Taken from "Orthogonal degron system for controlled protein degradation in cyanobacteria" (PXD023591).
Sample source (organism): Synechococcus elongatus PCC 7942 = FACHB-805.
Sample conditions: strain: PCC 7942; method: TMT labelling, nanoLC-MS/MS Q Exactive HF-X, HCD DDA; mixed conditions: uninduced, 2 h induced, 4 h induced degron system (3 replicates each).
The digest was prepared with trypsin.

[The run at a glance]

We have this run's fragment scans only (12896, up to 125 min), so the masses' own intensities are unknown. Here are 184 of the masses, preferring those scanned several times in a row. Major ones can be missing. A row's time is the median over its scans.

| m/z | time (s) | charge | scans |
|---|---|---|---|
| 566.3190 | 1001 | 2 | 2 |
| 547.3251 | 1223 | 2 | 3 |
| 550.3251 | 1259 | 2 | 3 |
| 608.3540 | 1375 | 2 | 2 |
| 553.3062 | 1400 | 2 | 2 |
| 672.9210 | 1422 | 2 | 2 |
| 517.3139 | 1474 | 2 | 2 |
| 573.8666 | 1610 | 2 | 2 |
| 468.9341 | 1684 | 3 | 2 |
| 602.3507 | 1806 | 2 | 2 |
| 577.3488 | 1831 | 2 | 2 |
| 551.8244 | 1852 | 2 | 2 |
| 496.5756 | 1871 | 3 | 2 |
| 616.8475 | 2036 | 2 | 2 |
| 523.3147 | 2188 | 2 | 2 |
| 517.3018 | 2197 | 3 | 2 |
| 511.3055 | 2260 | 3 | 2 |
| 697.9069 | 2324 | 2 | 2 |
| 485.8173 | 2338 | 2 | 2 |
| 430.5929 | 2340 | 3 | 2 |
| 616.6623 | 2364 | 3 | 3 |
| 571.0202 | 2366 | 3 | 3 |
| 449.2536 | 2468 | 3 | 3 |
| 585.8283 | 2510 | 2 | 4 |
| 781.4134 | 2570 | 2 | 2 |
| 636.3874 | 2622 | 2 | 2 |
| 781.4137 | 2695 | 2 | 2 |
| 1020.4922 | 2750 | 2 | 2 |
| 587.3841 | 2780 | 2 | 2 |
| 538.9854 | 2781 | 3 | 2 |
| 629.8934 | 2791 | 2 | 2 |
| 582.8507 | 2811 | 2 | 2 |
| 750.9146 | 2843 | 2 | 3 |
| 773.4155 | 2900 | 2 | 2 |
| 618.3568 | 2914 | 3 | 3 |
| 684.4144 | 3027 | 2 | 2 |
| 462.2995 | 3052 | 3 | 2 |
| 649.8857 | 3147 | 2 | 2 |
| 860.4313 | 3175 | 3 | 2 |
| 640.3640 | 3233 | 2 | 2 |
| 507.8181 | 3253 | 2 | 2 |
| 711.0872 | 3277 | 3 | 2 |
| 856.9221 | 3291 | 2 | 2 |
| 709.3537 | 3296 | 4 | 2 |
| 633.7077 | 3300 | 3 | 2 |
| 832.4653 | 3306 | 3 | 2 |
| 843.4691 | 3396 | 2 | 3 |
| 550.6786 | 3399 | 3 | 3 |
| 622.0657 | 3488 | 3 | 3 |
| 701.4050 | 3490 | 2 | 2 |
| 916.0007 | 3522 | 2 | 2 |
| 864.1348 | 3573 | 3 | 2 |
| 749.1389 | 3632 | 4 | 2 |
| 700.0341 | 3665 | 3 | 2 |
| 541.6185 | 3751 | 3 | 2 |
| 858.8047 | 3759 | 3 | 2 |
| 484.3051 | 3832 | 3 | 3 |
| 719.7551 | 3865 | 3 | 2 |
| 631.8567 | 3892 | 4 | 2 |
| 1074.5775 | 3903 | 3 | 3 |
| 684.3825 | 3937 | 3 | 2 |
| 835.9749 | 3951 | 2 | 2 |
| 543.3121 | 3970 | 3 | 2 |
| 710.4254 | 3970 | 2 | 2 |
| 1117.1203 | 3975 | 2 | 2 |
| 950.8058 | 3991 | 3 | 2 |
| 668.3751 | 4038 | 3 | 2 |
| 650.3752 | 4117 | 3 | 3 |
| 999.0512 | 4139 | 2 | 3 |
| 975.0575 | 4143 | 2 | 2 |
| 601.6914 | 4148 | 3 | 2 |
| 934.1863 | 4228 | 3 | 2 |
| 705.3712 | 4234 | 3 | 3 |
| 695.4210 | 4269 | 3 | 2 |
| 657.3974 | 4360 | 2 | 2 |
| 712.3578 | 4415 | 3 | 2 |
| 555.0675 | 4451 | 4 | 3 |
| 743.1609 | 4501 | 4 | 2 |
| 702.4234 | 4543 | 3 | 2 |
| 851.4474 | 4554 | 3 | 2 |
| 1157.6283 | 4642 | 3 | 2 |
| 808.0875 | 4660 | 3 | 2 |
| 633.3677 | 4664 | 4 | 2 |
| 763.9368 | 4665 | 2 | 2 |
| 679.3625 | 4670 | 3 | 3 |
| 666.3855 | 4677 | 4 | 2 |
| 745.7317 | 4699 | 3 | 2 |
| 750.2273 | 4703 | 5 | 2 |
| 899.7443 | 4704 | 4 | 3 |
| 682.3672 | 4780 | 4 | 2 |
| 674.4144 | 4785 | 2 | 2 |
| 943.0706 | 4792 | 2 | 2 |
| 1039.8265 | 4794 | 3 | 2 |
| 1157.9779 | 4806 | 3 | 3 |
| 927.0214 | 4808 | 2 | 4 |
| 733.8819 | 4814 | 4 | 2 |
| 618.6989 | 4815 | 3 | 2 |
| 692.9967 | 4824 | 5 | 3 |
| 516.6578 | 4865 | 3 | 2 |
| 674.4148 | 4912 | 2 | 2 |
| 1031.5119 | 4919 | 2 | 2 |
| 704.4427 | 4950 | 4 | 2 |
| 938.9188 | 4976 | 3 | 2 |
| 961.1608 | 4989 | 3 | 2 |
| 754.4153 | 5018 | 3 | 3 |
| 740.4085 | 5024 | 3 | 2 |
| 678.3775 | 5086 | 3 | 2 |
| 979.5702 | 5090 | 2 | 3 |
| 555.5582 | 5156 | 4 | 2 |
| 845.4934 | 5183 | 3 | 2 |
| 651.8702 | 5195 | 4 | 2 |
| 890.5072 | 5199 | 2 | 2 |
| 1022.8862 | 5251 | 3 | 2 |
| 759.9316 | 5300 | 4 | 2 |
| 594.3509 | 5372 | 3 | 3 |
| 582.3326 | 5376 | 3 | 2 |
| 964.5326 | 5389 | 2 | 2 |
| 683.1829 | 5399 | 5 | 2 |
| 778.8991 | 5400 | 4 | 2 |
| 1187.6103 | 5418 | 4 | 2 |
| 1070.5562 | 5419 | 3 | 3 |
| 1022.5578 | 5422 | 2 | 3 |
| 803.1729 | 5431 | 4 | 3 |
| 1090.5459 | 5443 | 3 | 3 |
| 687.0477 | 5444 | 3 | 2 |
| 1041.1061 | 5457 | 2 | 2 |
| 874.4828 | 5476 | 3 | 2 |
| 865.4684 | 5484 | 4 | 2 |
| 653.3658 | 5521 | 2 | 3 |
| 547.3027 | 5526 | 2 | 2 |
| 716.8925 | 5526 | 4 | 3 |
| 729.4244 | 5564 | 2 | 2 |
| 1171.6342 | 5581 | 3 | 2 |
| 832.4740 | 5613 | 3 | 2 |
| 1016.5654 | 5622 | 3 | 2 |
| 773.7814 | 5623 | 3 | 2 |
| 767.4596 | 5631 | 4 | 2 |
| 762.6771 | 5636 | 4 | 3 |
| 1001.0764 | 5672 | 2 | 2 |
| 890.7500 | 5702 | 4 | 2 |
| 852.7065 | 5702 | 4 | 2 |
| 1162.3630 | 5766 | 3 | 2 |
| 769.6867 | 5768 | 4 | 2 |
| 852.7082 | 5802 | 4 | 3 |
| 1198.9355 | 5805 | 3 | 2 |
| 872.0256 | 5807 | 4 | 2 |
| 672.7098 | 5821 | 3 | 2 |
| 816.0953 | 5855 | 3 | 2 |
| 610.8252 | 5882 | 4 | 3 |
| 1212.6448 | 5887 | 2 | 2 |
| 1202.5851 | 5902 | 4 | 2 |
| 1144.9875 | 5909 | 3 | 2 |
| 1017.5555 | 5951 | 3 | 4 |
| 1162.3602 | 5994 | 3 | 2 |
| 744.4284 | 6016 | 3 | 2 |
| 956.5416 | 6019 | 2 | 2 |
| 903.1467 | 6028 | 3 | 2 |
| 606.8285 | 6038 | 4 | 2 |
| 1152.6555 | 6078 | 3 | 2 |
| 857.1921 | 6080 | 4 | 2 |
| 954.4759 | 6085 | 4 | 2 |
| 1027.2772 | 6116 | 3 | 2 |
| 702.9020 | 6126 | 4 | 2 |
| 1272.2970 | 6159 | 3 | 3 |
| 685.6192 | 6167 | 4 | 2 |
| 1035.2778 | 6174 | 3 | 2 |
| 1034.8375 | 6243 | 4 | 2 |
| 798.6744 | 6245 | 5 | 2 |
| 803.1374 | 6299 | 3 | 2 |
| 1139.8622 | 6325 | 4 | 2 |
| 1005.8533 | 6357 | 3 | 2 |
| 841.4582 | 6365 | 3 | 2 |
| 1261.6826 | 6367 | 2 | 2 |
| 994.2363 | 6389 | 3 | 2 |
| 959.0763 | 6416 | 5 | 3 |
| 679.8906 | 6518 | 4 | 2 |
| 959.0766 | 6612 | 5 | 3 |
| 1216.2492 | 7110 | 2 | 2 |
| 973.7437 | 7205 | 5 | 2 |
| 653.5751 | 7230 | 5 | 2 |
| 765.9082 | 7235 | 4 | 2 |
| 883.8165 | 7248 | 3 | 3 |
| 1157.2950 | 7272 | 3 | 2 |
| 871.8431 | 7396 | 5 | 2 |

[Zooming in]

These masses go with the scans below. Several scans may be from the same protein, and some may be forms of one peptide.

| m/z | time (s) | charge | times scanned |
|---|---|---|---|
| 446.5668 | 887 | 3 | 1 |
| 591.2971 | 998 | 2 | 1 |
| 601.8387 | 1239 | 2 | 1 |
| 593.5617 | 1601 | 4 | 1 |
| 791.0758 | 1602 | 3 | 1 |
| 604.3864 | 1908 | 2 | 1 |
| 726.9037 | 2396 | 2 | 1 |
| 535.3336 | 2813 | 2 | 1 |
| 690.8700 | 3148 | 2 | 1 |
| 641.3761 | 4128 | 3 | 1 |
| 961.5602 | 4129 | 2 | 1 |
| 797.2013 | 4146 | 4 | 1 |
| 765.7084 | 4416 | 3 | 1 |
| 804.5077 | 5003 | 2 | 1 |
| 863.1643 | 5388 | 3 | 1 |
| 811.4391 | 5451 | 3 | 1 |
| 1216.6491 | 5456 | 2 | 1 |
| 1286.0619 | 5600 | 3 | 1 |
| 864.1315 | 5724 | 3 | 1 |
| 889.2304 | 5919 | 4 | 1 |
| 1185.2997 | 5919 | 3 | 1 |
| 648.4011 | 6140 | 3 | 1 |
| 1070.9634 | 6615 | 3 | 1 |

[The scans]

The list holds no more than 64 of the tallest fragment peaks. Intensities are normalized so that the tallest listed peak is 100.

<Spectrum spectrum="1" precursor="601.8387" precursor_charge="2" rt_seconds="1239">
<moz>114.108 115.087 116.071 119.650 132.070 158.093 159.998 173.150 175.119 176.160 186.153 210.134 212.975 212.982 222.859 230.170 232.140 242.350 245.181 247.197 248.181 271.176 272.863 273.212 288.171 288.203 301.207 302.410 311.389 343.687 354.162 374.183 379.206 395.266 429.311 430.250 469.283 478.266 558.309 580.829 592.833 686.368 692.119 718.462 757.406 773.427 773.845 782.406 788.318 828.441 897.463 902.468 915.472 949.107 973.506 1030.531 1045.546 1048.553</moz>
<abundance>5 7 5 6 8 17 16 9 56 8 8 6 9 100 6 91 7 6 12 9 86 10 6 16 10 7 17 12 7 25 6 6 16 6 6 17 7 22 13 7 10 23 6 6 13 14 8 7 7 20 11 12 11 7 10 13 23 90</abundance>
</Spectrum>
Interpreted peaks: 175.119 [y1 +R] | 288.203 [y2 +L] | 773.427 [y7] | 902.468 [y8 +E] | 301.207 [b1 +(tmt)-A] | 430.250 [b2 +E] | 558.309 [b3 +Q] | 686.368 [b4 +Q] | 757.406 [b5 +A] | 828.441 [b6 +A] | 915.472 [b7 +S] | 158.093 [y1-17] | 271.176 [y2-17] | 897.463 [b7-18] | 273.212 [a1] | 592.833 [precursor-18^2] | 230.170 [intact tag]
Candidates, best first:
1) (tmt)-AEQQAASLR [high]

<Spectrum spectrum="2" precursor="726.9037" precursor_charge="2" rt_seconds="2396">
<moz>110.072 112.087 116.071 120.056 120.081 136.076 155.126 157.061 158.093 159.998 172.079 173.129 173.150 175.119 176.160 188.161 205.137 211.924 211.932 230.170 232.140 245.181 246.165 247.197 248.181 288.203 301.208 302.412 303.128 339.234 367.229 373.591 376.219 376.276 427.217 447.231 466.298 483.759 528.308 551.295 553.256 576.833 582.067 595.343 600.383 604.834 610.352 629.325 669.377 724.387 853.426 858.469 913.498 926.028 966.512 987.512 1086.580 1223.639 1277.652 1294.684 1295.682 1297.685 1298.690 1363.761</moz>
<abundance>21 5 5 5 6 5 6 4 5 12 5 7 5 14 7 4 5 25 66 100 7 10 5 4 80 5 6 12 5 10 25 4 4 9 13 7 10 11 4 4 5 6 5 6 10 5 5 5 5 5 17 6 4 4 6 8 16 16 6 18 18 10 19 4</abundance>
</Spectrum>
Interpreted peaks: 175.119 [y1 +R] | 232.140 [y2 +G] | 600.383 [y6] | 858.469 [y8 +EE] | 987.512 [y9 +E] | 1086.580 [y10 +V] | 367.229 [b1 +(tmt)-H] | 466.298 [b2 +V] | 595.343 [b3 +E] | 724.387 [b4 +E] | 853.426 [b5 +E] | 427.217 [b5^2] | 966.512 [b6 +L] | 483.759 [b6^2] | 158.093 [y1-17] | 339.234 [a1] | 110.072 [Imm-H] | 112.087 [Imm-R-17] | 230.170 [intact tag]
Candidates, best first:
1) (tmt)-HVEEELAAIGR [high]

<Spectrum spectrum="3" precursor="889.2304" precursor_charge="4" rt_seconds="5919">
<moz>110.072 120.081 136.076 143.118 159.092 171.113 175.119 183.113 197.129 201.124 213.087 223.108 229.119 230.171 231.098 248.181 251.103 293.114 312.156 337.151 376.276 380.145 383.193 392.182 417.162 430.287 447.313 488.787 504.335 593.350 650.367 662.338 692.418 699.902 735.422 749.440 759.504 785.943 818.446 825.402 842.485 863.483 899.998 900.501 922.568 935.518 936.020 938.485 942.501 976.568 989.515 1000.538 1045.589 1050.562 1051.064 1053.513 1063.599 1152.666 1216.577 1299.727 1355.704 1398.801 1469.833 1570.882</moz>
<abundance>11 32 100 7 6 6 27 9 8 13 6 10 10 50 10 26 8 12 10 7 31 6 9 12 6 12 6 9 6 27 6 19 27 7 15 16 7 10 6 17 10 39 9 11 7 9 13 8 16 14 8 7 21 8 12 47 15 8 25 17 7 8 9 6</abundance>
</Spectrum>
Interpreted peaks: 175.119 [y1 +R] | 759.504 [y5] | 922.568 [y6 +Y] | 1152.666 [y8 +TE] | 1299.727 [y9 +F] | 650.367 [y9^2] | 1398.801 [y10 +V] | 699.902 [y10^2] | 1469.833 [y11 +A] | 735.422 [y11^2] | 1570.882 [y12 +T] | 785.943 [y12^2] | 842.485 [y13^2 +L] | 899.998 [y14^2 +D] | 935.518 [y15^2 +A] | 1050.562 [y17^2 +TE] | 430.287 [b2 +(tmt)-SI] | 593.350 [b3 +Y] | 692.418 [b4 +V] | 749.440 [b5 +G] | 863.483 [b6 +N] | 976.568 [b7 +L] | 1063.599 [b8 +S] | 1355.704 [b10 +YE] | 1045.589 [b8-18] | 143.118 [internal AV-28] | 171.113 [internal AV] | 183.113 [internal LS-18] | 201.124 [internal LS] | 213.087 [internal TE-18] | 223.108 [internal SY-28] | 229.119 [internal EV] | 231.098 [internal TE] | 251.103 [internal SY] | 293.114 [internal YE] | 380.145 [internal SYE] | 392.182 [internal YEV] | 417.162 [internal TEAD] | 120.081 [Imm-F] | 136.076 [Imm-Y] | 230.171 [intact tag] | 900.501 [y14^2 M+1] | 936.020 [y15^2 M+1] | 1051.064 [y17^2 M+1]
Candidates, best first:
1) (tmt)-SIYVGNLSYEVTEADLTAVFTEYGAVK(tmt)R [high]

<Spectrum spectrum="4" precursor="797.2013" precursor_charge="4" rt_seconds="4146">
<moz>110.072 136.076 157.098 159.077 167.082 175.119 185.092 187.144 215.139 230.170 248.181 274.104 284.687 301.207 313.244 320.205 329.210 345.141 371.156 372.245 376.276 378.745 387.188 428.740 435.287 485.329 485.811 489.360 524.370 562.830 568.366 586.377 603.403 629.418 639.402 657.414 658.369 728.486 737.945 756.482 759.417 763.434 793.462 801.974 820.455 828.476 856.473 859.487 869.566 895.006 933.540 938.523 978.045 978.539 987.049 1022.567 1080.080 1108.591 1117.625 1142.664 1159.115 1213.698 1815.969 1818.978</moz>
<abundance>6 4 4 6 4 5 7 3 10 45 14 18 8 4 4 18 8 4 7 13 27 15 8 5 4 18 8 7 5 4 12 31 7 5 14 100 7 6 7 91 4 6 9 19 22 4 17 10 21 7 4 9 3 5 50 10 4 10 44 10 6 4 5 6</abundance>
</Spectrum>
Interpreted peaks: 376.276 [y1 +K(tmt)] | 489.360 [y2 +I] | 603.403 [y3 +N] | 763.434 [y4 +C(cam)] | 820.455 [y5 +G] | 933.540 [y6 +I] | 1117.625 [y8 +PS] | 737.945 [y9^2 +K(tmt)] | 801.974 [y10^2 +Q] | 859.487 [y11^2 +D] | 895.006 [y12^2 +A] | 938.523 [y13^2 +S] | 987.049 [y14^2 +P] | 658.369 [y14^3] | 1022.567 [y15^2 +A] | 1080.080 [y16^2 +D] | 1108.591 [y17^2 +G] | 1159.115 [y18^2 +T] | 301.207 [b1 +(tmt)-A] | 372.245 [b2 +A] | 485.329 [b3 +I] | 586.377 [b4 +T] | 657.414 [b5 +A] | 756.482 [b6 +V] | 869.566 [b7 +L] | 1142.664 [b10 +TGD] | 1213.698 [b11 +A] | 793.462 [y10-17^2] | 978.045 [y14-18^2] | 978.539 [y14-17^2] | 568.366 [b4-18] | 639.402 [b5-18] | 629.418 [a5] | 728.486 [a6] | 157.098 [internal PS-28] | 159.077 [internal TG] | 167.082 [internal PS-18] | 185.092 [internal PS] | 187.144 [internal IT-28] | 215.139 [internal IT] | 274.104 [internal TGD] | 345.141 [internal TGDA] | 371.156 [internal DAPS] | 387.188 [internal LTGD] | 856.473 [internal PSADQK(tmt)] | 230.170 [intact tag]
Candidates, best first:
1) (tmt)-AAITAVLTGDAPSADQK(tmt)PSIGC(cam)NIK(tmt) [high]

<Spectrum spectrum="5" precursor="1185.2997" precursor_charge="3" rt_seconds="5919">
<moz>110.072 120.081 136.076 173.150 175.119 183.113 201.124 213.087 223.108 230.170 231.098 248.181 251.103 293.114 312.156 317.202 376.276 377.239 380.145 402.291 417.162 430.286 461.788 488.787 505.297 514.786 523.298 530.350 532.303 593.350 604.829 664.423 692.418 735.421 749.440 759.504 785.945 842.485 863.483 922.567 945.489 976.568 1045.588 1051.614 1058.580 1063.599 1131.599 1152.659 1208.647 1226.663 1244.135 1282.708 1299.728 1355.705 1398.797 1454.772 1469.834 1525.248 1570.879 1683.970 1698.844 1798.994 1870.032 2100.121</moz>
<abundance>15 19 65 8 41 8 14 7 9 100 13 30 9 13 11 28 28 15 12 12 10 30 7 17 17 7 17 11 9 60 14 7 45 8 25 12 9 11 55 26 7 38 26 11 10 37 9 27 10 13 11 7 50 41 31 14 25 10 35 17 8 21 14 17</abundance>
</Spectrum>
The same neutral mass as scan 3, at another charge and at about the same time. Recurring here: scan 3's y8, y9, y10, y11, y11^2, y12, y12^2 and y13^2.
Interpreted peaks: 175.119 [y1 +R] | 759.504 [y5] | 922.567 [y6 +Y] | 461.788 [y6^2] | 1051.614 [y7 +E] | 1152.659 [y8 +T] | 1299.728 [y9 +F] | 1398.797 [y10 +V] | 1469.834 [y11 +A] | 735.421 [y11^2] | 1570.879 [y12 +T] | 785.945 [y12^2] | 1683.970 [y13 +L] | 842.485 [y13^2] | 1798.994 [y14 +D] | 1870.032 [y15 +A] | 2100.121 [y17 +TE] | 317.202 [b1 +(tmt)-S] | 430.286 [b2 +I] | 593.350 [b3 +Y] | 692.418 [b4 +V] | 749.440 [b5 +G] | 863.483 [b6 +N] | 976.568 [b7 +L] | 1063.599 [b8 +S] | 1226.663 [b9 +Y] | 1355.705 [b10 +E] | 1454.772 [b11 +V] | 1282.708 [y9-17] | 1045.588 [b8-18] | 1208.647 [b9-18] | 402.291 [a2] | 664.423 [a4] | 183.113 [internal LS-18] | 201.124 [internal LS] | 213.087 [internal TE-18] | 223.108 [internal SY-28] | 231.098 [internal TE] | 251.103 [internal SY] | 293.114 [internal YE] | 380.145 [internal SYE] | 417.162 [internal TEAD] | 120.081 [Imm-F] | 136.076 [Imm-Y] | 230.170 [intact tag]
Candidates, best first:
1) (tmt)-SIYVGNLSYEVTEADLTAVFTEYGAVK(tmt)R [high]

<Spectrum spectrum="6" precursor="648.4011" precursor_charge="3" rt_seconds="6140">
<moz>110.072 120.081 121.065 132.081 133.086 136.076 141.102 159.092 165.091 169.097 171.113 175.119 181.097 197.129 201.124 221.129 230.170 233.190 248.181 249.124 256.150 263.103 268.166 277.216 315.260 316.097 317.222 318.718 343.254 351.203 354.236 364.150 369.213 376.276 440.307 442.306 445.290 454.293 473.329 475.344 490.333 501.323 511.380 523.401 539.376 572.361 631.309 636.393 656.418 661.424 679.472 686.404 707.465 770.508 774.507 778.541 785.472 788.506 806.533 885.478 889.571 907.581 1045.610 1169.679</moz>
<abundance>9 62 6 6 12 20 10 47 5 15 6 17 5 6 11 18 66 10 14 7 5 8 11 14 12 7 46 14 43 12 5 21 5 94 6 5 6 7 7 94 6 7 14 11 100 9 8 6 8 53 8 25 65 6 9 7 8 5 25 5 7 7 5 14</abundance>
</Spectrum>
Interpreted peaks: 376.276 [y1 +K(tmt)] | 475.344 [y2 +V] | 661.424 [y3 +W] | 774.507 [y4 +L] | 343.254 [b1 +(tmt)-L] | 440.307 [b2 +P] | 539.376 [b3 +V] | 707.465 [b5 +PA] | 806.533 [b6 +V] | 907.581 [b7 +T] | 1169.679 [b9 +FD] | 889.571 [b7-18] | 315.260 [a1] | 511.380 [a3] | 679.472 [a5] | 778.541 [a6] | 141.102 [internal PA-28] | 169.097 [internal PA] | 171.113 [internal AV] | 197.129 [internal PV] | 201.124 [internal VT] | 221.129 [internal TF-28] | 249.124 [internal TF] | 263.103 [internal FD] | 268.166 [internal VPA] | 364.150 [internal TFD] | 369.213 [internal PAVT] | 631.309 [internal PAVTFD] | 120.081 [Imm-F] | 159.092 [Imm-W] | 230.170 [intact tag]
Candidates, best first:
1) (tmt)-LPVPAVTFDLWVK(tmt) [high]

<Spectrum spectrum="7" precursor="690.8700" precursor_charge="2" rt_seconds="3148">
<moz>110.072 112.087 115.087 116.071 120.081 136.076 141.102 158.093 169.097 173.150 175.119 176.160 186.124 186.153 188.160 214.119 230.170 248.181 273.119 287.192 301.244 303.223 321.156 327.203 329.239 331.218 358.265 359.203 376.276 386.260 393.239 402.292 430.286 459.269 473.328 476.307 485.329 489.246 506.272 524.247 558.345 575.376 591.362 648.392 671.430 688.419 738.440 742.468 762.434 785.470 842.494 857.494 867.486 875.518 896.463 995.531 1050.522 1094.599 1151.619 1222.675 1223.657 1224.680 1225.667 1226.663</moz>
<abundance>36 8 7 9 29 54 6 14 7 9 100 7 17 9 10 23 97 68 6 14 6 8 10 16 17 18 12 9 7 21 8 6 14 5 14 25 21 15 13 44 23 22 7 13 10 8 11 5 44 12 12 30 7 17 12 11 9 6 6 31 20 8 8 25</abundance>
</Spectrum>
Interpreted peaks: 175.119 [y1 +R] | 524.247 [y4 +FSD] | 1050.522 [y9] | 331.218 [b1 +(tmt)-T] | 430.286 [b2 +V] | 558.345 [b3 +Q] | 671.430 [b4 +L] | 742.468 [b5 +A] | 857.494 [b6 +D] | 158.093 [y1-17] | 273.119 [y2-17] | 303.223 [a1] | 402.292 [a2] | 112.087 [Imm-R-17] | 120.081 [Imm-F] | 230.170 [intact tag]
Candidates, best first:
1) (tmt)-TVQLADFSDR [high]
Probable co-eluting peptide: (tmt)-GVVYNLPAYR, charge 2, m/z 690.90; its peaks: 386.260 [b2] | 485.329 [b3] | 506.272 [y4] | 648.392 [b4] | 762.434 [b5] | 875.518 [b6] | 896.463 [y7] | 995.531 [y8] | 1094.599 [y9]

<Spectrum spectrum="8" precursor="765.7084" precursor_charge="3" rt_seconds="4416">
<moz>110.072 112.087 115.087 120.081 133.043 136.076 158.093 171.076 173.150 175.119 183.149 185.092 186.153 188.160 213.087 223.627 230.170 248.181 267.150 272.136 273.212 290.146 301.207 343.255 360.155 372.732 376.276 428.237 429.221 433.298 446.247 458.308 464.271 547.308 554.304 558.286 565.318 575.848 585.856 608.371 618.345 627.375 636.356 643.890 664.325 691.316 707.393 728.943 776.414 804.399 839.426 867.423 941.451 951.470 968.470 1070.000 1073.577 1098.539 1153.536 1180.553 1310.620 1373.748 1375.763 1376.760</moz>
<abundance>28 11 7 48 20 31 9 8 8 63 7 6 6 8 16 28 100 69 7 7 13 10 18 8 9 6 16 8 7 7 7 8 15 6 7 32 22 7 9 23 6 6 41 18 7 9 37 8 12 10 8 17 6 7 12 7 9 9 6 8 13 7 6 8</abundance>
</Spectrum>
Interpreted peaks: 175.119 [y1 +R] | 290.146 [y2 +D] | 446.247 [y3 +R] | 223.627 [y3^2] | 558.286 [y8^2] | 664.325 [y10^2 +PD] | 301.207 [b1 +(tmt)-A] | 464.271 [b2 +Y] | 565.318 [b3 +T] | 636.356 [b4 +A] | 707.393 [b5 +A] | 867.423 [b6 +C(cam)] | 968.470 [b7 +T] | 1180.553 [b9 +PD] | 158.093 [y1-17] | 272.136 [y2-18] | 428.237 [y3-18] | 429.221 [y3-17] | 691.316 [y5-17] | 804.399 [y6-17] | 951.470 [y7-17] | 1098.539 [y8-17] | 1310.620 [y10-17] | 547.308 [b3-18] | 618.345 [b4-18] | 273.212 [a1] | 839.426 [a6] | 185.092 [internal PD-28] | 213.087 [internal PD] | 360.155 [internal PDF] | 112.087 [Imm-R-17] | 120.081 [Imm-F] | 133.043 [Imm-C(cam)] | 136.076 [Imm-Y] | 230.170 [intact tag]
Candidates, best first:
1) (tmt)-AYTAAC(cam)TPDFFLFDRDR [high]

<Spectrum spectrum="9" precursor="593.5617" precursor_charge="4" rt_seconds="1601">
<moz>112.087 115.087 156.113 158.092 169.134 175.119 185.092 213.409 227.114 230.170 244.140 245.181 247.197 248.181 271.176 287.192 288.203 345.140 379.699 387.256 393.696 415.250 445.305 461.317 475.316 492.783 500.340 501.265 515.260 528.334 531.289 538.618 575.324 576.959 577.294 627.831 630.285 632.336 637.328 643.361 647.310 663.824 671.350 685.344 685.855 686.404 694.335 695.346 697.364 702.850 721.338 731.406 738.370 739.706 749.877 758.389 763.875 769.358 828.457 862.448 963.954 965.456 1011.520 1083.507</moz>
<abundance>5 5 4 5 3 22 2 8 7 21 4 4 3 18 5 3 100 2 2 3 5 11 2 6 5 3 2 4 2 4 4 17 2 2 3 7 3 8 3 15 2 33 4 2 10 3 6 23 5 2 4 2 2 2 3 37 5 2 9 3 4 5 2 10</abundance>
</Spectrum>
Interpreted peaks: 175.119 [y1 +R] | 288.203 [y2 +L] | 531.289 [y5 +GAD] | 632.336 [y6 +T] | 731.406 [y7 +V] | 828.457 [y8 +P] | 492.783 [y9^2 +R] | 637.328 [y12^2 +SSD] | 685.855 [y13^2 +P] | 538.618 [y15^3 +SR] | 576.959 [y16^3 +D] | 287.192 [b1 +(tmt)-G] | 415.250 [b2 +Q] | 528.334 [b3 +L] | 643.361 [b4 +D] | 758.389 [b5 +D] | 501.265 [b7^2 +SR] | 694.335 [b11^2] | 515.260 [b12^3 +R] | 695.346 [b18^3] | 158.092 [y1-17] | 271.176 [y2-17] | 763.875 [b12-17^2] | 387.256 [a2] | 500.340 [a3] | 185.092 [internal PS] | 244.140 [internal SR] | 345.140 [internal TGAD] | 112.087 [Imm-R-17] | 230.170 [intact tag] | 577.294 [y16^3 M+1]
Candidates, best first:
1) (tmt)-GQLDDSRPSSDRPVTGADLR [high]

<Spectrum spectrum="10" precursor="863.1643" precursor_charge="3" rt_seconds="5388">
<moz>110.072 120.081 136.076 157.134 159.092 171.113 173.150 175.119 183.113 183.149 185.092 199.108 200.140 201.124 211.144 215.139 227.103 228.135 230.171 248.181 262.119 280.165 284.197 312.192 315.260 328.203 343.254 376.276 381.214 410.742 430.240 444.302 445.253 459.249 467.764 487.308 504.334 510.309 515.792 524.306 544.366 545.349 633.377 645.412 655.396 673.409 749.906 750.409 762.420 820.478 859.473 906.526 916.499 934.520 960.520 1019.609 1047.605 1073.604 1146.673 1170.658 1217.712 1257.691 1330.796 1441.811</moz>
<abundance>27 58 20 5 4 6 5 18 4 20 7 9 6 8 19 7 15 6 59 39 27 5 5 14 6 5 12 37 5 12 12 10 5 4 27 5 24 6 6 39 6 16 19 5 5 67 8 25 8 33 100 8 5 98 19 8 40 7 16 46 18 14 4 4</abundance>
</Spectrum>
Interpreted peaks: 376.276 [y1 +K(tmt)] | 504.334 [y2 +Q] | 633.377 [y3 +E] | 762.420 [y4 +E] | 859.473 [y5 +P] | 430.240 [y5^2] | 960.520 [y6 +T] | 1073.604 [y7 +L] | 1170.658 [y8 +P] | 1257.691 [y9 +S] | 1441.811 [y11 +AL] | 343.254 [b1 +(tmt)-L] | 444.302 [b2 +T] | 545.349 [b3 +T] | 673.409 [b4 +Q] | 820.478 [b5 +F] | 934.520 [b6 +N] | 1047.605 [b7 +I] | 1146.673 [b8 +V] | 1217.712 [b9 +A] | 1330.796 [b10 +L] | 487.308 [y2-17] | 655.396 [b4-18] | 315.260 [a1] | 645.412 [a4] | 906.526 [a6] | 1019.609 [a7] | 171.113 [internal VA] | 183.113 [internal LS-18] | 183.149 [internal PL-28] | 185.092 [internal SP] | 199.108 [internal TP] | 200.140 [internal NI-28] | 201.124 [internal LS] | 211.144 [internal PL] | 215.139 [internal LT] | 227.103 [internal PE] | 228.135 [internal NI] | 262.119 [internal FN] | 284.197 [internal IVA] | 312.192 [internal PLT] | 120.081 [Imm-F] | 230.171 [intact tag]
Candidates, best first:
1) (tmt)-LTTQFNIVALSPLTPEEQK(tmt) [high]

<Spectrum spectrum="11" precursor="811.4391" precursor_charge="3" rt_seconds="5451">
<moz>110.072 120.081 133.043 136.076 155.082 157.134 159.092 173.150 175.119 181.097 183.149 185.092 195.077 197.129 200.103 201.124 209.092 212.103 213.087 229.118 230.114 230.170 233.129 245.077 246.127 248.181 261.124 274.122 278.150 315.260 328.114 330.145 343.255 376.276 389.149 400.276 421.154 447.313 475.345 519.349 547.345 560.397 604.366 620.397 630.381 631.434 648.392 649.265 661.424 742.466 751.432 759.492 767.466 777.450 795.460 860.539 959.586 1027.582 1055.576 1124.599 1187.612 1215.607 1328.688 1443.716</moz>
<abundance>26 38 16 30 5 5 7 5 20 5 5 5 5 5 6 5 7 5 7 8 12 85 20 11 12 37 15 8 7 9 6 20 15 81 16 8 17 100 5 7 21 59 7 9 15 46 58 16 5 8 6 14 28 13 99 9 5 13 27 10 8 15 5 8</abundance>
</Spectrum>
Interpreted peaks: 376.276 [y1 +K(tmt)] | 447.313 [y2 +A] | 560.397 [y3 +I] | 631.434 [y4 +A] | 759.492 [y5 +Q] | 860.539 [y6 +T] | 343.255 [b1 +(tmt)-L] | 400.276 [b2 +G] | 547.345 [b3 +F] | 648.392 [b4 +T] | 795.460 [b5 +F] | 1055.576 [b7 +PY] | 1215.607 [b8 +C(cam)] | 1328.688 [b9 +L] | 1443.716 [b10 +D] | 742.466 [y5-17] | 630.381 [b4-18] | 777.450 [b5-18] | 315.260 [a1] | 519.349 [a3] | 620.397 [a4] | 767.466 [a5] | 1027.582 [a7] | 1187.612 [a8] | 200.103 [internal QA] | 201.124 [internal LD-28] | 212.103 [internal TQ-18] | 229.118 [internal LD] | 230.114 [internal TQ] | 233.129 [internal PY-28] | 245.077 [internal DE] | 246.127 [internal C(cam)L-28] | 261.124 [internal PY] | 274.122 [internal C(cam)L] | 389.149 [internal C(cam)LD] | 421.154 [internal PYC(cam)] | 649.265 [internal PYC(cam)LD] | 120.081 [Imm-F] | 133.043 [Imm-C(cam)] | 136.076 [Imm-Y] | 230.170 [intact tag]
Candidates, best first:
1) (tmt)-LGFTFPYC(cam)LDETQAIAK(tmt) [high]

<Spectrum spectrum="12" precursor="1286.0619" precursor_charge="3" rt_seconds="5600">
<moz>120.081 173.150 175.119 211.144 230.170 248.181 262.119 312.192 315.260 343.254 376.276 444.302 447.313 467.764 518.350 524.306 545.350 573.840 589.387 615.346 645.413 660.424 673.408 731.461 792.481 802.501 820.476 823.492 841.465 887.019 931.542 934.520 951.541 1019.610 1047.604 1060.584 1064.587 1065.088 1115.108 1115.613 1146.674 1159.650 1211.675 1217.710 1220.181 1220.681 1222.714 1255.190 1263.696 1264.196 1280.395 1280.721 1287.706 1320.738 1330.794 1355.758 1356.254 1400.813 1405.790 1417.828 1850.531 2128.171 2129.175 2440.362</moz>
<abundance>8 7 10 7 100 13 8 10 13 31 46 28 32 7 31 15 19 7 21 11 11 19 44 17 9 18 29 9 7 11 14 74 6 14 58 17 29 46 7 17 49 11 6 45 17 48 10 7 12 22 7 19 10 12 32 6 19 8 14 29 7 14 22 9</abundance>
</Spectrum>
Against scan 10, the neutral mass is about 1268.69 Da heavier. Recurring here: that scan's b4, b5, b6, b7, b8, b9, b10 and y1. Moved by the same mass, divided by the ion's charge: that scan's y5 to 2128.171 (y16 here), y5^2 to 1064.587 (y16^2 here).
Interpreted peaks: 376.276 [y1 +K(tmt)] | 447.313 [y2 +A] | 518.350 [y3 +A] | 589.387 [y4 +A] | 660.424 [y5 +A] | 731.461 [y6 +A] | 802.501 [y7 +A] | 931.542 [y8 +E] | 1060.584 [y9 +E] | 1159.650 [y10 +V] | 1287.706 [y11 +Q] | 887.019 [y13^2 +QK(tmt)] | 951.541 [y14^2 +E] | 2128.171 [y16 +PE] | 1064.587 [y16^2] | 1115.108 [y17^2 +T] | 1220.181 [y19^2 +PL] | 1263.696 [y20^2 +S] | 1355.758 [y22^2 +AL] | 343.254 [b1 +(tmt)-L] | 444.302 [b2 +T] | 545.350 [b3 +T] | 673.408 [b4 +Q] | 820.476 [b5 +F] | 934.520 [b6 +N] | 1047.604 [b7 +I] | 1146.674 [b8 +V] | 1217.710 [b9 +A] | 1330.794 [b10 +L] | 1417.828 [b11 +S] | 1211.675 [y19-17^2] | 1255.190 [y20-17^2] | 315.260 [a1] | 645.413 [a4] | 792.481 [a5] | 1019.610 [a7] | 1280.395 [precursor-17^3] | 211.144 [internal PL] | 262.119 [internal FN] | 312.192 [internal PLT] | 841.465 [internal PEEQK(tmt)] | 120.081 [Imm-F] | 230.170 [intact tag] | 1065.088 [y16^2 M+1] | 1115.613 [y17^2 M+1] | 1220.681 [y19^2 M+1] | 1264.196 [y20^2 M+1] | 1280.721 [precursor-17^3 M+1] | 1356.254 [y22^2 M+1] | 2129.175 [y16 M+1]
Candidates, best first:
1) (tmt)-LTTQFNIVALSPLTPEEQK(tmt)QVEEAAAAAAK(tmt) [high]

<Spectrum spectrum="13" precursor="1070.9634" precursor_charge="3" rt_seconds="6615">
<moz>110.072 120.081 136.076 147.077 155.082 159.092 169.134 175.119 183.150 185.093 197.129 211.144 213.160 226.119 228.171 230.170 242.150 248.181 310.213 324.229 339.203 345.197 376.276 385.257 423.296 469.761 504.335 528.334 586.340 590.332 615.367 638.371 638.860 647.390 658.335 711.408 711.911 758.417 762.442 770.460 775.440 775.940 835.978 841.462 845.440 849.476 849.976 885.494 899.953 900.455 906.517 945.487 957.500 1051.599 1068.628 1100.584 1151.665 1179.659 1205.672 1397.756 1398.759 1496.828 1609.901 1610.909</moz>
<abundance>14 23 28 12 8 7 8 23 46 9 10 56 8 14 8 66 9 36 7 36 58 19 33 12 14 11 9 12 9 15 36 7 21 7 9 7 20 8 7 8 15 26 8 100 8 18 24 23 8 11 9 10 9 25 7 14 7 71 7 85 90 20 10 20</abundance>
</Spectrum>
Interpreted peaks: 175.119 [y1 +R] | 385.257 [y3 +PL] | 885.494 [y7] | 1100.584 [y9 +SQ] | 1397.756 [y12 +PSL] | 1496.828 [y13 +V] | 1609.901 [y14 +I] | 528.334 [b3 +(tmt)-GLQ] | 615.367 [b4 +S] | 841.462 [b6 +PE] | 1051.599 [b8 +PL] | 1179.659 [b9 +Q] | 1151.665 [a9] | 310.213 [internal IVP] | 324.229 [internal PLL] | 339.203 [internal PLQ] | 423.296 [internal PLLV] | 120.081 [Imm-F] | 230.170 [intact tag] | 1398.759 [y12 M+1] | 1610.909 [y14 M+1]
Candidates, best first:
1) (tmt)-GLQSPEPLQPLLVIVPSLSQPQFQPLR [fairly high]

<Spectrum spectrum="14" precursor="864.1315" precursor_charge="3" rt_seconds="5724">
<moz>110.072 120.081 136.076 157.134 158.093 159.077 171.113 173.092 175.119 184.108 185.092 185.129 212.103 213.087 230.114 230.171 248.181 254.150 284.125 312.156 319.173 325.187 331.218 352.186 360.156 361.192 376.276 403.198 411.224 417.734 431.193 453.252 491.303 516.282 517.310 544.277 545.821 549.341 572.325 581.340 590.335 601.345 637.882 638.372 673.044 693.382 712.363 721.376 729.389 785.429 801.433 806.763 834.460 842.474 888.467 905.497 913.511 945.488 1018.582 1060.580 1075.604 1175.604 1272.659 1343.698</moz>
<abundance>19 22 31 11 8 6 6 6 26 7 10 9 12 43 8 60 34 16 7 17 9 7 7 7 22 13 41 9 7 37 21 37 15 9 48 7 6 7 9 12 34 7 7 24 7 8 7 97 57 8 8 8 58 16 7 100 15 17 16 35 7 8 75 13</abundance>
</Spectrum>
Interpreted peaks: 175.119 [y1 +R] | 319.173 [y3 +SG] | 517.310 [y5 +VV] | 729.389 [y7 +PD] | 842.474 [y8 +L] | 913.511 [y9 +A] | 1060.580 [y10 +F] | 1175.604 [y11 +D] | 1272.659 [y12 +P] | 1343.698 [y13 +A] | 331.218 [b1 +(tmt)-T] | 590.335 [b4 +AST] | 721.376 [b5 +M] | 834.460 [b6 +L] | 905.497 [b7 +A] | 1018.582 [b8 +L] | 1075.604 [b9 +G] | 158.093 [y1-17] | 712.363 [y7-17] | 572.325 [b4-18] | 693.382 [a5] | 157.134 [internal LA-28] | 159.077 [internal AS] | 171.113 [internal LG] | 173.092 [internal TA] | 185.092 [internal PD-28] | 185.129 [internal LA] | 212.103 [internal GTA-18] | 213.087 [internal PD] | 230.114 [internal GTA] | 284.125 [internal APD] | 312.156 [internal PDV] | 360.156 [internal PDF] | 411.224 [internal PDVV] | 431.193 [internal APDF] | 544.277 [internal PDFAL] | 120.081 [Imm-F] | 230.171 [intact tag]
Candidates, best first:
1) (tmt)-TASTMLALGTAAPDFALPDVVSGR [high]

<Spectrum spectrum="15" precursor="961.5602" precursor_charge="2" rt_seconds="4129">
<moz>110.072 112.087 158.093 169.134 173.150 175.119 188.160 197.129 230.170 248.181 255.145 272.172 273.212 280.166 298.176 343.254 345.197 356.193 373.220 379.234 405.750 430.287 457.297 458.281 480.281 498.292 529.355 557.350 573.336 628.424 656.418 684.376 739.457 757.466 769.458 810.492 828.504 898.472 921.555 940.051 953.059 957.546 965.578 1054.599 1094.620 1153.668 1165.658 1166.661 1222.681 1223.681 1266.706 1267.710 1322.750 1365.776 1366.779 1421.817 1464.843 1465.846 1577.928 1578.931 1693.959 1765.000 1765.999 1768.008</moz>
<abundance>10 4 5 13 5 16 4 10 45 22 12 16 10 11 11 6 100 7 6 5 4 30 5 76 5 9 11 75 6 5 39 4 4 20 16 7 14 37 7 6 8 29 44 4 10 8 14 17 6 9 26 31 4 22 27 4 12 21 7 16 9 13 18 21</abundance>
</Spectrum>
Interpreted peaks: 175.119 [y1 +R] | 272.172 [y2 +P] | 373.220 [y3 +T] | 573.336 [y5 +TV] | 769.458 [y7 +PV] | 965.578 [y9 +PV] | 1094.620 [y10 +E] | 1165.658 [y11 +A] | 1266.706 [y12 +T] | 1365.776 [y13 +V] | 1464.843 [y14 +V] | 1577.928 [y15 +I] | 345.197 [b1 +(tmt)-D] | 458.281 [b2 +I] | 557.350 [b3 +V] | 656.418 [b4 +V] | 757.466 [b5 +T] | 828.504 [b6 +A] | 957.546 [b7 +E] | 1054.599 [b8 +P] | 1153.668 [b9 +V] | 158.093 [y1-17] | 255.145 [y2-17] | 356.193 [y3-17] | 739.457 [b5-18] | 810.492 [b6-18] | 430.287 [a2] | 529.355 [a3] | 628.424 [a4] | 169.134 [internal PV-28] | 197.129 [internal PV] | 280.166 [internal PVT-18] | 298.176 [internal PVT] | 498.292 [internal PVTVT] | 112.087 [Imm-R-17] | 230.170 [intact tag] | 1166.661 [y11 M+1] | 1267.710 [y12 M+1] | 1366.779 [y13 M+1] | 1465.846 [y14 M+1]
Candidates, best first:
1) (tmt)-DIVVTAEPVPVTVTPR [high]

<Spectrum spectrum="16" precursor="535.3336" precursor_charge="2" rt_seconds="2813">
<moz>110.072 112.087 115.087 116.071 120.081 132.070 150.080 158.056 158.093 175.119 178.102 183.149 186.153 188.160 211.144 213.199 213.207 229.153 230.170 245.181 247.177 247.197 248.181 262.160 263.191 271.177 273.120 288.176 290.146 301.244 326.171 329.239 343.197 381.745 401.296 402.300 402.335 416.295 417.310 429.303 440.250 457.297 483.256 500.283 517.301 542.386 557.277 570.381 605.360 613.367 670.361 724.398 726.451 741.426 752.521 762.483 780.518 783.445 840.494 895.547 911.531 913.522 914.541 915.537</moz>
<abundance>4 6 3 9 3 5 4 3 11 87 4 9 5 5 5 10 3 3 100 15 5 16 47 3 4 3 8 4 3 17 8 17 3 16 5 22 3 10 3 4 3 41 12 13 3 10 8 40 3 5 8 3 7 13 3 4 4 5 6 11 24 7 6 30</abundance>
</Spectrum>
Interpreted peaks: 175.119 [y1 +R] | 290.146 [y2 +D] | 500.283 [y4 +PI] | 613.367 [y5 +L] | 741.426 [y6 +Q] | 329.239 [b1 +(tmt)-V] | 457.297 [b2 +Q] | 570.381 [b3 +L] | 780.518 [b5 +PI] | 895.547 [b6 +D] | 158.093 [y1-17] | 273.120 [y2-17] | 483.256 [y4-17] | 724.398 [y6-17] | 301.244 [a1] | 429.303 [a2] | 542.386 [a3] | 752.521 [a5] | 326.171 [internal PID] | 112.087 [Imm-R-17] | 230.170 [intact tag]
Candidates, best first:
1) (tmt)-VQLPIDR [high]

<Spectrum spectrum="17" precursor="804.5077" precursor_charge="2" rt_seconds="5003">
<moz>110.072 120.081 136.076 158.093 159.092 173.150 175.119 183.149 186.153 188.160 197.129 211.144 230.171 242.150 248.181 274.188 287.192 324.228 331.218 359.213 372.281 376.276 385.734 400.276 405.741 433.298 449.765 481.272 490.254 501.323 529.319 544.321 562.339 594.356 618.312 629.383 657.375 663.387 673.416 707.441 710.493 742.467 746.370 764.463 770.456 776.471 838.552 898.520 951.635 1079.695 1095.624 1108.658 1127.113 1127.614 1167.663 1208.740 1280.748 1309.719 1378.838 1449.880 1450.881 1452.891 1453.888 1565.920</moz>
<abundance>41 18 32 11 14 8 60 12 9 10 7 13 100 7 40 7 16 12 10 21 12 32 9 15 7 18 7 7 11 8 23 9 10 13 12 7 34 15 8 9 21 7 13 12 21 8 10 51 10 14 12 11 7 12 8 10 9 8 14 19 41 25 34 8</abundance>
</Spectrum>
Interpreted peaks: 175.119 [y1 +R] | 274.188 [y2 +V] | 710.493 [y6] | 838.552 [y7 +Q] | 951.635 [y8 +L] | 1079.695 [y9 +Q] | 1208.740 [y10 +E] | 287.192 [b1 +(tmt)-G] | 400.276 [b2 +L] | 529.319 [b3 +E] | 657.375 [b4 +Q] | 770.456 [b5 +L] | 898.520 [b6 +Q] | 1108.658 [b8 +PL] | 158.093 [y1-17] | 372.281 [a2] | 501.323 [a3] | 629.383 [a4] | 742.467 [a5] | 324.228 [internal PLL] | 230.171 [intact tag]
Candidates, best first:
1) (tmt)-GLEQLQPLLLVR [high]

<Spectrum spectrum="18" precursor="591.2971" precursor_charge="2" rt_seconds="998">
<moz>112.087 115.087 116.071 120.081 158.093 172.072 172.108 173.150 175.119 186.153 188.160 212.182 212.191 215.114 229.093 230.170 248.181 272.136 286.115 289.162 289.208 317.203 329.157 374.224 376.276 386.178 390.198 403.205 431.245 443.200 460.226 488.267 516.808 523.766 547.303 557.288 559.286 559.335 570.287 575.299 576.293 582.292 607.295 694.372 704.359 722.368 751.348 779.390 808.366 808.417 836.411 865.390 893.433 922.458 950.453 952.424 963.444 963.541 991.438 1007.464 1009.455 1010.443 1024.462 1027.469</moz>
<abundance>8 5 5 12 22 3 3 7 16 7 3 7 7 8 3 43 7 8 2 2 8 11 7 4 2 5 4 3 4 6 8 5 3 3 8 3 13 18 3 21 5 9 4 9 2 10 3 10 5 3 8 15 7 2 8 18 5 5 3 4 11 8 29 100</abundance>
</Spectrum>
Interpreted peaks: 175.119 [y1 +R] | 289.162 [y3 +GG] | 403.205 [y5 +GG] | 460.226 [y6 +G] | 607.295 [y7 +F] | 751.348 [y9 +GS] | 808.366 [y10 +G] | 865.390 [y11 +G] | 317.203 [b1 +(tmt)-S] | 374.224 [b2 +G] | 431.245 [b3 +G] | 488.267 [b4 +G] | 575.299 [b5 +S] | 722.368 [b6 +F] | 779.390 [b7 +G] | 836.411 [b8 +G] | 893.433 [b9 +G] | 950.453 [b10 +G] | 158.093 [y1-17] | 215.114 [y2-17] | 272.136 [y3-17] | 329.157 [y4-17] | 386.178 [y5-17] | 443.200 [y6-17] | 557.288 [b5-18] | 704.359 [b6-18] | 289.208 [a1] | 547.303 [a5] | 694.372 [a6] | 808.417 [a8] | 922.458 [a10] | 582.292 [precursor-18^2] | 172.072 [internal GGG] | 229.093 [internal GGGG] | 112.087 [Imm-R-17] | 120.081 [Imm-F] | 230.170 [intact tag]
Candidates, best first:
1) (tmt)-SGGGSFGGGGGR [high]

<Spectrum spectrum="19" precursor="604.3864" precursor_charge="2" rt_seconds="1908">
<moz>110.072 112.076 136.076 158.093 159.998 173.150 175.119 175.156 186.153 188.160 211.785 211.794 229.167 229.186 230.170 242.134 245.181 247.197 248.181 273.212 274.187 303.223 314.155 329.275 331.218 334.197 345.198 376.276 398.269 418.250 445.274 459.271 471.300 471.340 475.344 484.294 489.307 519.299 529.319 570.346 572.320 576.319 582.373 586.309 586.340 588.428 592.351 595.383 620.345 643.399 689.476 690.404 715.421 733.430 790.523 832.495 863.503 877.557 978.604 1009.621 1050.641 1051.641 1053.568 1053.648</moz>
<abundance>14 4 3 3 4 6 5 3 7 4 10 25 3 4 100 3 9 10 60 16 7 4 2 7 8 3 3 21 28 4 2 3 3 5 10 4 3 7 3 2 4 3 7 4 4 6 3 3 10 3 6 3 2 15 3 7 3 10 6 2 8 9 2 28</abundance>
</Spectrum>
Interpreted peaks: 376.276 [y1 +K(tmt)] | 475.344 [y2 +V] | 588.428 [y3 +L] | 689.476 [y4 +T] | 790.523 [y5 +T] | 877.557 [y6 +S] | 331.218 [b1 +(tmt)-T] | 418.250 [b2 +S] | 519.299 [b3 +T] | 620.345 [b4 +T] | 733.430 [b5 +L] | 832.495 [b6 +V] | 715.421 [b5-18] | 303.223 [a1] | 592.351 [a4] | 595.383 [precursor-18^2] | 230.170 [intact tag]
Candidates, best first:
1) (tmt)-TSTTLVK(tmt) [high]

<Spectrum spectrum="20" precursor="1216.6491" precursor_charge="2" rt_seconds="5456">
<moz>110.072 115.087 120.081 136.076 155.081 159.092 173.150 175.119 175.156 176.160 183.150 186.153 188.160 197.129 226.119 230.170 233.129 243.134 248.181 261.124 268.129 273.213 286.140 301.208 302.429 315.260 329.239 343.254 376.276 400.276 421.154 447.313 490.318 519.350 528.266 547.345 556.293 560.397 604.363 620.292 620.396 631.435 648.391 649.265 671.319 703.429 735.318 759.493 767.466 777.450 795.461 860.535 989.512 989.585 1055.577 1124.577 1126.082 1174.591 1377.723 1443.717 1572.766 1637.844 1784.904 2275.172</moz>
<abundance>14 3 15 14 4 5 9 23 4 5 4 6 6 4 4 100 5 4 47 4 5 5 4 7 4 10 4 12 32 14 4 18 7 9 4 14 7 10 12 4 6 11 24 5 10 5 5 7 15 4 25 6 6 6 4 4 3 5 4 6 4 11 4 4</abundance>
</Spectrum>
The same neutral mass as scan 11, in a different charge state and at about the same time. Recurring here: scan 11's b7, b10, y1, y2, y3, y4, y5 and y6.
Interpreted peaks: 376.276 [y1 +K(tmt)] | 447.313 [y2 +A] | 560.397 [y3 +I] | 631.435 [y4 +A] | 759.493 [y5 +Q] | 860.535 [y6 +T] | 989.585 [y7 +E] | 1377.723 [y10 +C(cam)LD] | 1637.844 [y12 +PY] | 1784.904 [y13 +F] | 343.254 [b1 +(tmt)-L] | 400.276 [b2 +G] | 547.345 [b3 +F] | 648.391 [b4 +T] | 795.461 [b5 +F] | 1055.577 [b7 +PY] | 1443.717 [b10 +C(cam)LD] | 1572.766 [b11 +E] | 777.450 [b5-18] | 315.260 [a1] | 519.350 [a3] | 620.396 [a4] | 767.466 [a5] | 233.129 [internal PY-28] | 261.124 [internal PY] | 421.154 [internal PYC(cam)] | 649.265 [internal PYC(cam)LD] | 120.081 [Imm-F] | 136.076 [Imm-Y] | 230.170 [intact tag]
Candidates, best first:
1) (tmt)-LGFTFPYC(cam)LDETQAIAK(tmt) [high]

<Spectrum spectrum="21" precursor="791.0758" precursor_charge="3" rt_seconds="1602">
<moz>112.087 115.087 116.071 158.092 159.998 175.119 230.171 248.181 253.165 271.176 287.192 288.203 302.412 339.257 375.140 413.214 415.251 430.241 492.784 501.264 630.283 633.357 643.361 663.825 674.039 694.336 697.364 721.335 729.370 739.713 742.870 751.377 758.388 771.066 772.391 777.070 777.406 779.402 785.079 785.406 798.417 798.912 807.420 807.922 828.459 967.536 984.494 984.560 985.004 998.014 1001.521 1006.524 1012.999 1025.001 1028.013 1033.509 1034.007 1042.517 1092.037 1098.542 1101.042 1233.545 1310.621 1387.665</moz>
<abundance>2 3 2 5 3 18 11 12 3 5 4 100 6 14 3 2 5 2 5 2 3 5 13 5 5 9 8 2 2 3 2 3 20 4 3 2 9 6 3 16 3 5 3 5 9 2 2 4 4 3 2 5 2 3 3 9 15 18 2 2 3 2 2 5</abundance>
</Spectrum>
The same neutral mass as scan 9, in a different charge state and at about the same time. Shared peaks include that scan's b4, b5, b7^2, b11^2, y1, y2, y8 and y9^2.
Interpreted peaks: 175.119 [y1 +R] | 288.203 [y2 +L] | 828.459 [y8] | 984.560 [y9 +R] | 492.784 [y9^2] | 807.420 [y15^2] | 287.192 [b1 +(tmt)-G] | 415.251 [b2 +Q] | 643.361 [b4 +LD] | 758.388 [b5 +D] | 1001.521 [b7 +SR] | 501.264 [b7^2] | 1387.665 [b11] | 694.336 [b11^2] | 772.391 [b12^2 +R] | 985.004 [b17^2] | 1042.517 [b18^2 +D] | 158.092 [y1-17] | 271.176 [y2-17] | 967.536 [y9-17] | 798.417 [y15-18^2] | 798.912 [y15-17^2] | 984.494 [b7-17] | 1033.509 [b18-18^2] | 1034.007 [b18-17^2] | 785.079 [precursor-18^3] | 785.406 [precursor-17^3] | 112.087 [Imm-R-17] | 230.171 [intact tag] | 807.922 [y15^2 M+1]
Candidates, best first:
1) (tmt)-GQLDDSRPSSDRPVTGADLR [high]

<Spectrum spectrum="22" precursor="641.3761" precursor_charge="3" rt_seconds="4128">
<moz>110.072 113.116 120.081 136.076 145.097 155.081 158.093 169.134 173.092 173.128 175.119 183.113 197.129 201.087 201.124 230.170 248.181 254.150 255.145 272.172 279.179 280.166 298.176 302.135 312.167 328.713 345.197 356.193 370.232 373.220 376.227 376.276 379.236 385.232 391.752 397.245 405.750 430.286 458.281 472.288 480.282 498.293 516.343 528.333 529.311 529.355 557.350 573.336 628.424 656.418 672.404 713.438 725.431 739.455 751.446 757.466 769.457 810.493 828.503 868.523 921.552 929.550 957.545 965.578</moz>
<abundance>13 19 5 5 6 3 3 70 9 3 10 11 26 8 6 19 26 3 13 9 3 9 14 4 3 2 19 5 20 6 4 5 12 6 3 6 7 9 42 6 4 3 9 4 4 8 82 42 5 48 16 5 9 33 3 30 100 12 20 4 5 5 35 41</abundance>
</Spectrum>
The same neutral mass as scan 15, at another charge and at about the same time. Shared peaks include scan 15's b6, b7, y1, y2, y3, y5, y7 and y9.
Interpreted peaks: 175.119 [y1 +R] | 272.172 [y2 +P] | 373.220 [y3 +T] | 472.288 [y4 +V] | 573.336 [y5 +T] | 672.404 [y6 +V] | 769.457 [y7 +P] | 385.232 [y7^2] | 868.523 [y8 +V] | 965.578 [y9 +P] | 345.197 [b1 +(tmt)-D] | 458.281 [b2 +I] | 557.350 [b3 +V] | 656.418 [b4 +V] | 757.466 [b5 +T] | 828.503 [b6 +A] | 957.545 [b7 +E] | 158.093 [y1-17] | 255.145 [y2-17] | 356.193 [y3-17] | 751.446 [y7-18] | 376.227 [y7-18^2] | 739.455 [b5-18] | 810.493 [b6-18] | 430.286 [a2] | 529.355 [a3] | 628.424 [a4] | 929.550 [a7] | 145.097 [internal TA-28] | 155.081 [internal TA-18] | 169.134 [internal PV-28] | 173.092 [internal TA] | 173.128 [internal VT-28] | 183.113 [internal VT-18] | 197.129 [internal PV] | 201.087 [internal AE] | 201.124 [internal VT] | 280.166 [internal PVT-18] | 298.176 [internal PVT] | 302.135 [internal TAE] | 397.245 [internal VPVT] | 498.293 [internal PVTVT] | 230.170 [intact tag]
Candidates, best first:
1) (tmt)-DIVVTAEPVPVTVTPR [high]

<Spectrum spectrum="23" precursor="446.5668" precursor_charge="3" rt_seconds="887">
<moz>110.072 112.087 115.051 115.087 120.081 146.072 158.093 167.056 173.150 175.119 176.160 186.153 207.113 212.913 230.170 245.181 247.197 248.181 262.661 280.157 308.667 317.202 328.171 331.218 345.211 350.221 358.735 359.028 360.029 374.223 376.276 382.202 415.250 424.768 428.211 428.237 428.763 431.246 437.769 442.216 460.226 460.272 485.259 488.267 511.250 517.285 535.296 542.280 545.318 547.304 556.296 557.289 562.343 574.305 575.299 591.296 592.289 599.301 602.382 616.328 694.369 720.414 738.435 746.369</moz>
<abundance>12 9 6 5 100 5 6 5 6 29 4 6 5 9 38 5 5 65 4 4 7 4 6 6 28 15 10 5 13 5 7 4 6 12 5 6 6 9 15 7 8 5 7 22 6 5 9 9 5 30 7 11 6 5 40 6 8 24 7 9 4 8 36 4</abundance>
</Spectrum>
Relative to scan 18, the neutral mass is about 156.10 Da heavier. The peaks in common include that scan's b1, b2, b3, b4, b5 and y1. Moved by the same mass: scan 18's y6 to 616.328 (y7 here).
Interpreted peaks: 175.119 [y1 +R] | 331.218 [y2 +R] | 280.157 [y6^2] | 616.328 [y7 +G] | 308.667 [y7^2] | 382.202 [y8^2 +F] | 511.250 [y12^2] | 317.202 [b1 +(tmt)-S] | 374.223 [b2 +G] | 431.246 [b3 +G] | 488.267 [b4 +G] | 575.299 [b5 +S] | 158.093 [y1-17] | 428.237 [y4-17] | 485.259 [y5-17] | 542.280 [y6-17] | 599.301 [y7-17] | 746.369 [y8-17] | 557.289 [b5-18] | 460.272 [a4] | 547.304 [a5] | 328.171 [internal GGGR] | 112.087 [Imm-R-17] | 120.081 [Imm-F] | 230.170 [intact tag]
Candidates, best first:
1) (tmt)-SGGGSFGGGGGRR [high]

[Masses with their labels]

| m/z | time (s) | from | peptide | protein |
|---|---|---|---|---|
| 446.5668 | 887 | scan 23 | (tmt)-SGGGSFGGGGGRR | RNA-binding region RNP-1 (Q31QF8) |
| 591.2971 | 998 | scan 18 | (tmt)-SGGGSFGGGGGR | RNA-binding region RNP-1 (Q31QF8) |
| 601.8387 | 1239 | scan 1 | (tmt)-AEQQAASLR | Type IV pilus assembly protein PilO (Q31KD8) |
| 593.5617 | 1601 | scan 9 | (tmt)-GQLDDSRPSSDRPVTGADLR | Thioredoxin domain-containing protein (Q31MF9) |
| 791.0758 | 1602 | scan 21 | (tmt)-GQLDDSRPSSDRPVTGADLR | Thioredoxin domain-containing protein (Q31MF9) |
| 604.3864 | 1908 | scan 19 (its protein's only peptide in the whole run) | (tmt)-TSTTLVK(tmt) | smtA (rests on one peptide) |
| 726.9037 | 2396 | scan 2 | (tmt)-HVEEELAAIGR | Thioredoxin domain-containing protein (Q31MF9) |
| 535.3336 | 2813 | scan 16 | (tmt)-VQLPIDR | RNA-binding region RNP-1 (Q31QF8) |
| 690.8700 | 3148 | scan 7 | (tmt)-TVQLADFSDR | Thioredoxin domain-containing protein (Q31MF9) |
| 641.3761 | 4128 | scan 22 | (tmt)-DIVVTAEPVPVTVTPR | Type IV pilus assembly protein PilO (Q31KD8) |
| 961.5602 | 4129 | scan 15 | (tmt)-DIVVTAEPVPVTVTPR | Type IV pilus assembly protein PilO (Q31KD8) |
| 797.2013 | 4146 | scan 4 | (tmt)-AAITAVLTGDAPSADQK(tmt)PSIGC(cam)NIK(tmt) | Thioredoxin domain-containing protein (Q31MF9) |
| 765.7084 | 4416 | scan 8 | (tmt)-AYTAAC(cam)TPDFFLFDRDR | Thioredoxin domain-containing protein (Q31MF9) |
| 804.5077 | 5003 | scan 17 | (tmt)-GLEQLQPLLLVR | Type IV pilus assembly protein PilO (Q31KD8) |
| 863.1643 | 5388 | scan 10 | (tmt)-LTTQFNIVALSPLTPEEQK(tmt) | Type IV pilus assembly protein PilO (Q31KD8) |
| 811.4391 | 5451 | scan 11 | (tmt)-LGFTFPYC(cam)LDETQAIAK(tmt) | Thioredoxin domain-containing protein (Q31MF9) |
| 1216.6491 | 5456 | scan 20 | (tmt)-LGFTFPYC(cam)LDETQAIAK(tmt) | Thioredoxin domain-containing protein (Q31MF9) |
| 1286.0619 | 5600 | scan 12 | (tmt)-LTTQFNIVALSPLTPEEQK(tmt)QVEEAAAAAAK(tmt) | Type IV pilus assembly protein PilO (Q31KD8) |
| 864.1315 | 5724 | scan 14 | (tmt)-TASTMLALGTAAPDFALPDVVSGR | Thioredoxin domain-containing protein (Q31MF9) |
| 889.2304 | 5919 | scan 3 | (tmt)-SIYVGNLSYEVTEADLTAVFTEYGAVK(tmt)R | RNA-binding region RNP-1 (Q31QF8) |
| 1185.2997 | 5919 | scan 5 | (tmt)-SIYVGNLSYEVTEADLTAVFTEYGAVK(tmt)R | RNA-binding region RNP-1 (Q31QF8) |
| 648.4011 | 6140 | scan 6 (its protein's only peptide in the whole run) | (tmt)-LPVPAVTFDLWVK(tmt) | Processing protease (Q31LQ3) (rests on one peptide) |
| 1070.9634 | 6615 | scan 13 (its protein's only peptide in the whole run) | (tmt)-GLQSPEPLQPLLVIVPSLSQPQFQPLR | Probable branched-chain amino acid aminotransferase (Q31NK4) (rests on one peptide) |

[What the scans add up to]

- Scans 1, 10, 12, 15, 17 and 22: 5 peptides of Type IV pilus assembly protein PilO (Synpcc7942_2451, Q31KD8). These scans cover residues 74-82, 176-203 and 214-243 of its 264 residues.
- Scans 2, 4, 7, 8, 9, 11, 14, 20 and 21: 7 peptides of Thioredoxin domain-containing protein (Synpcc7942_1730, Q31MF9). These scans cover residues 5-38, 55-65, 98-131 and 137-181 of its 196 residues.
- Scans 3, 5, 16, 18 and 23: 4 peptides of RNA-binding region RNP-1 (Synpcc7942_0679, Q31QF8). These scans cover residues 2-36 and 84-96 of its 107 residues.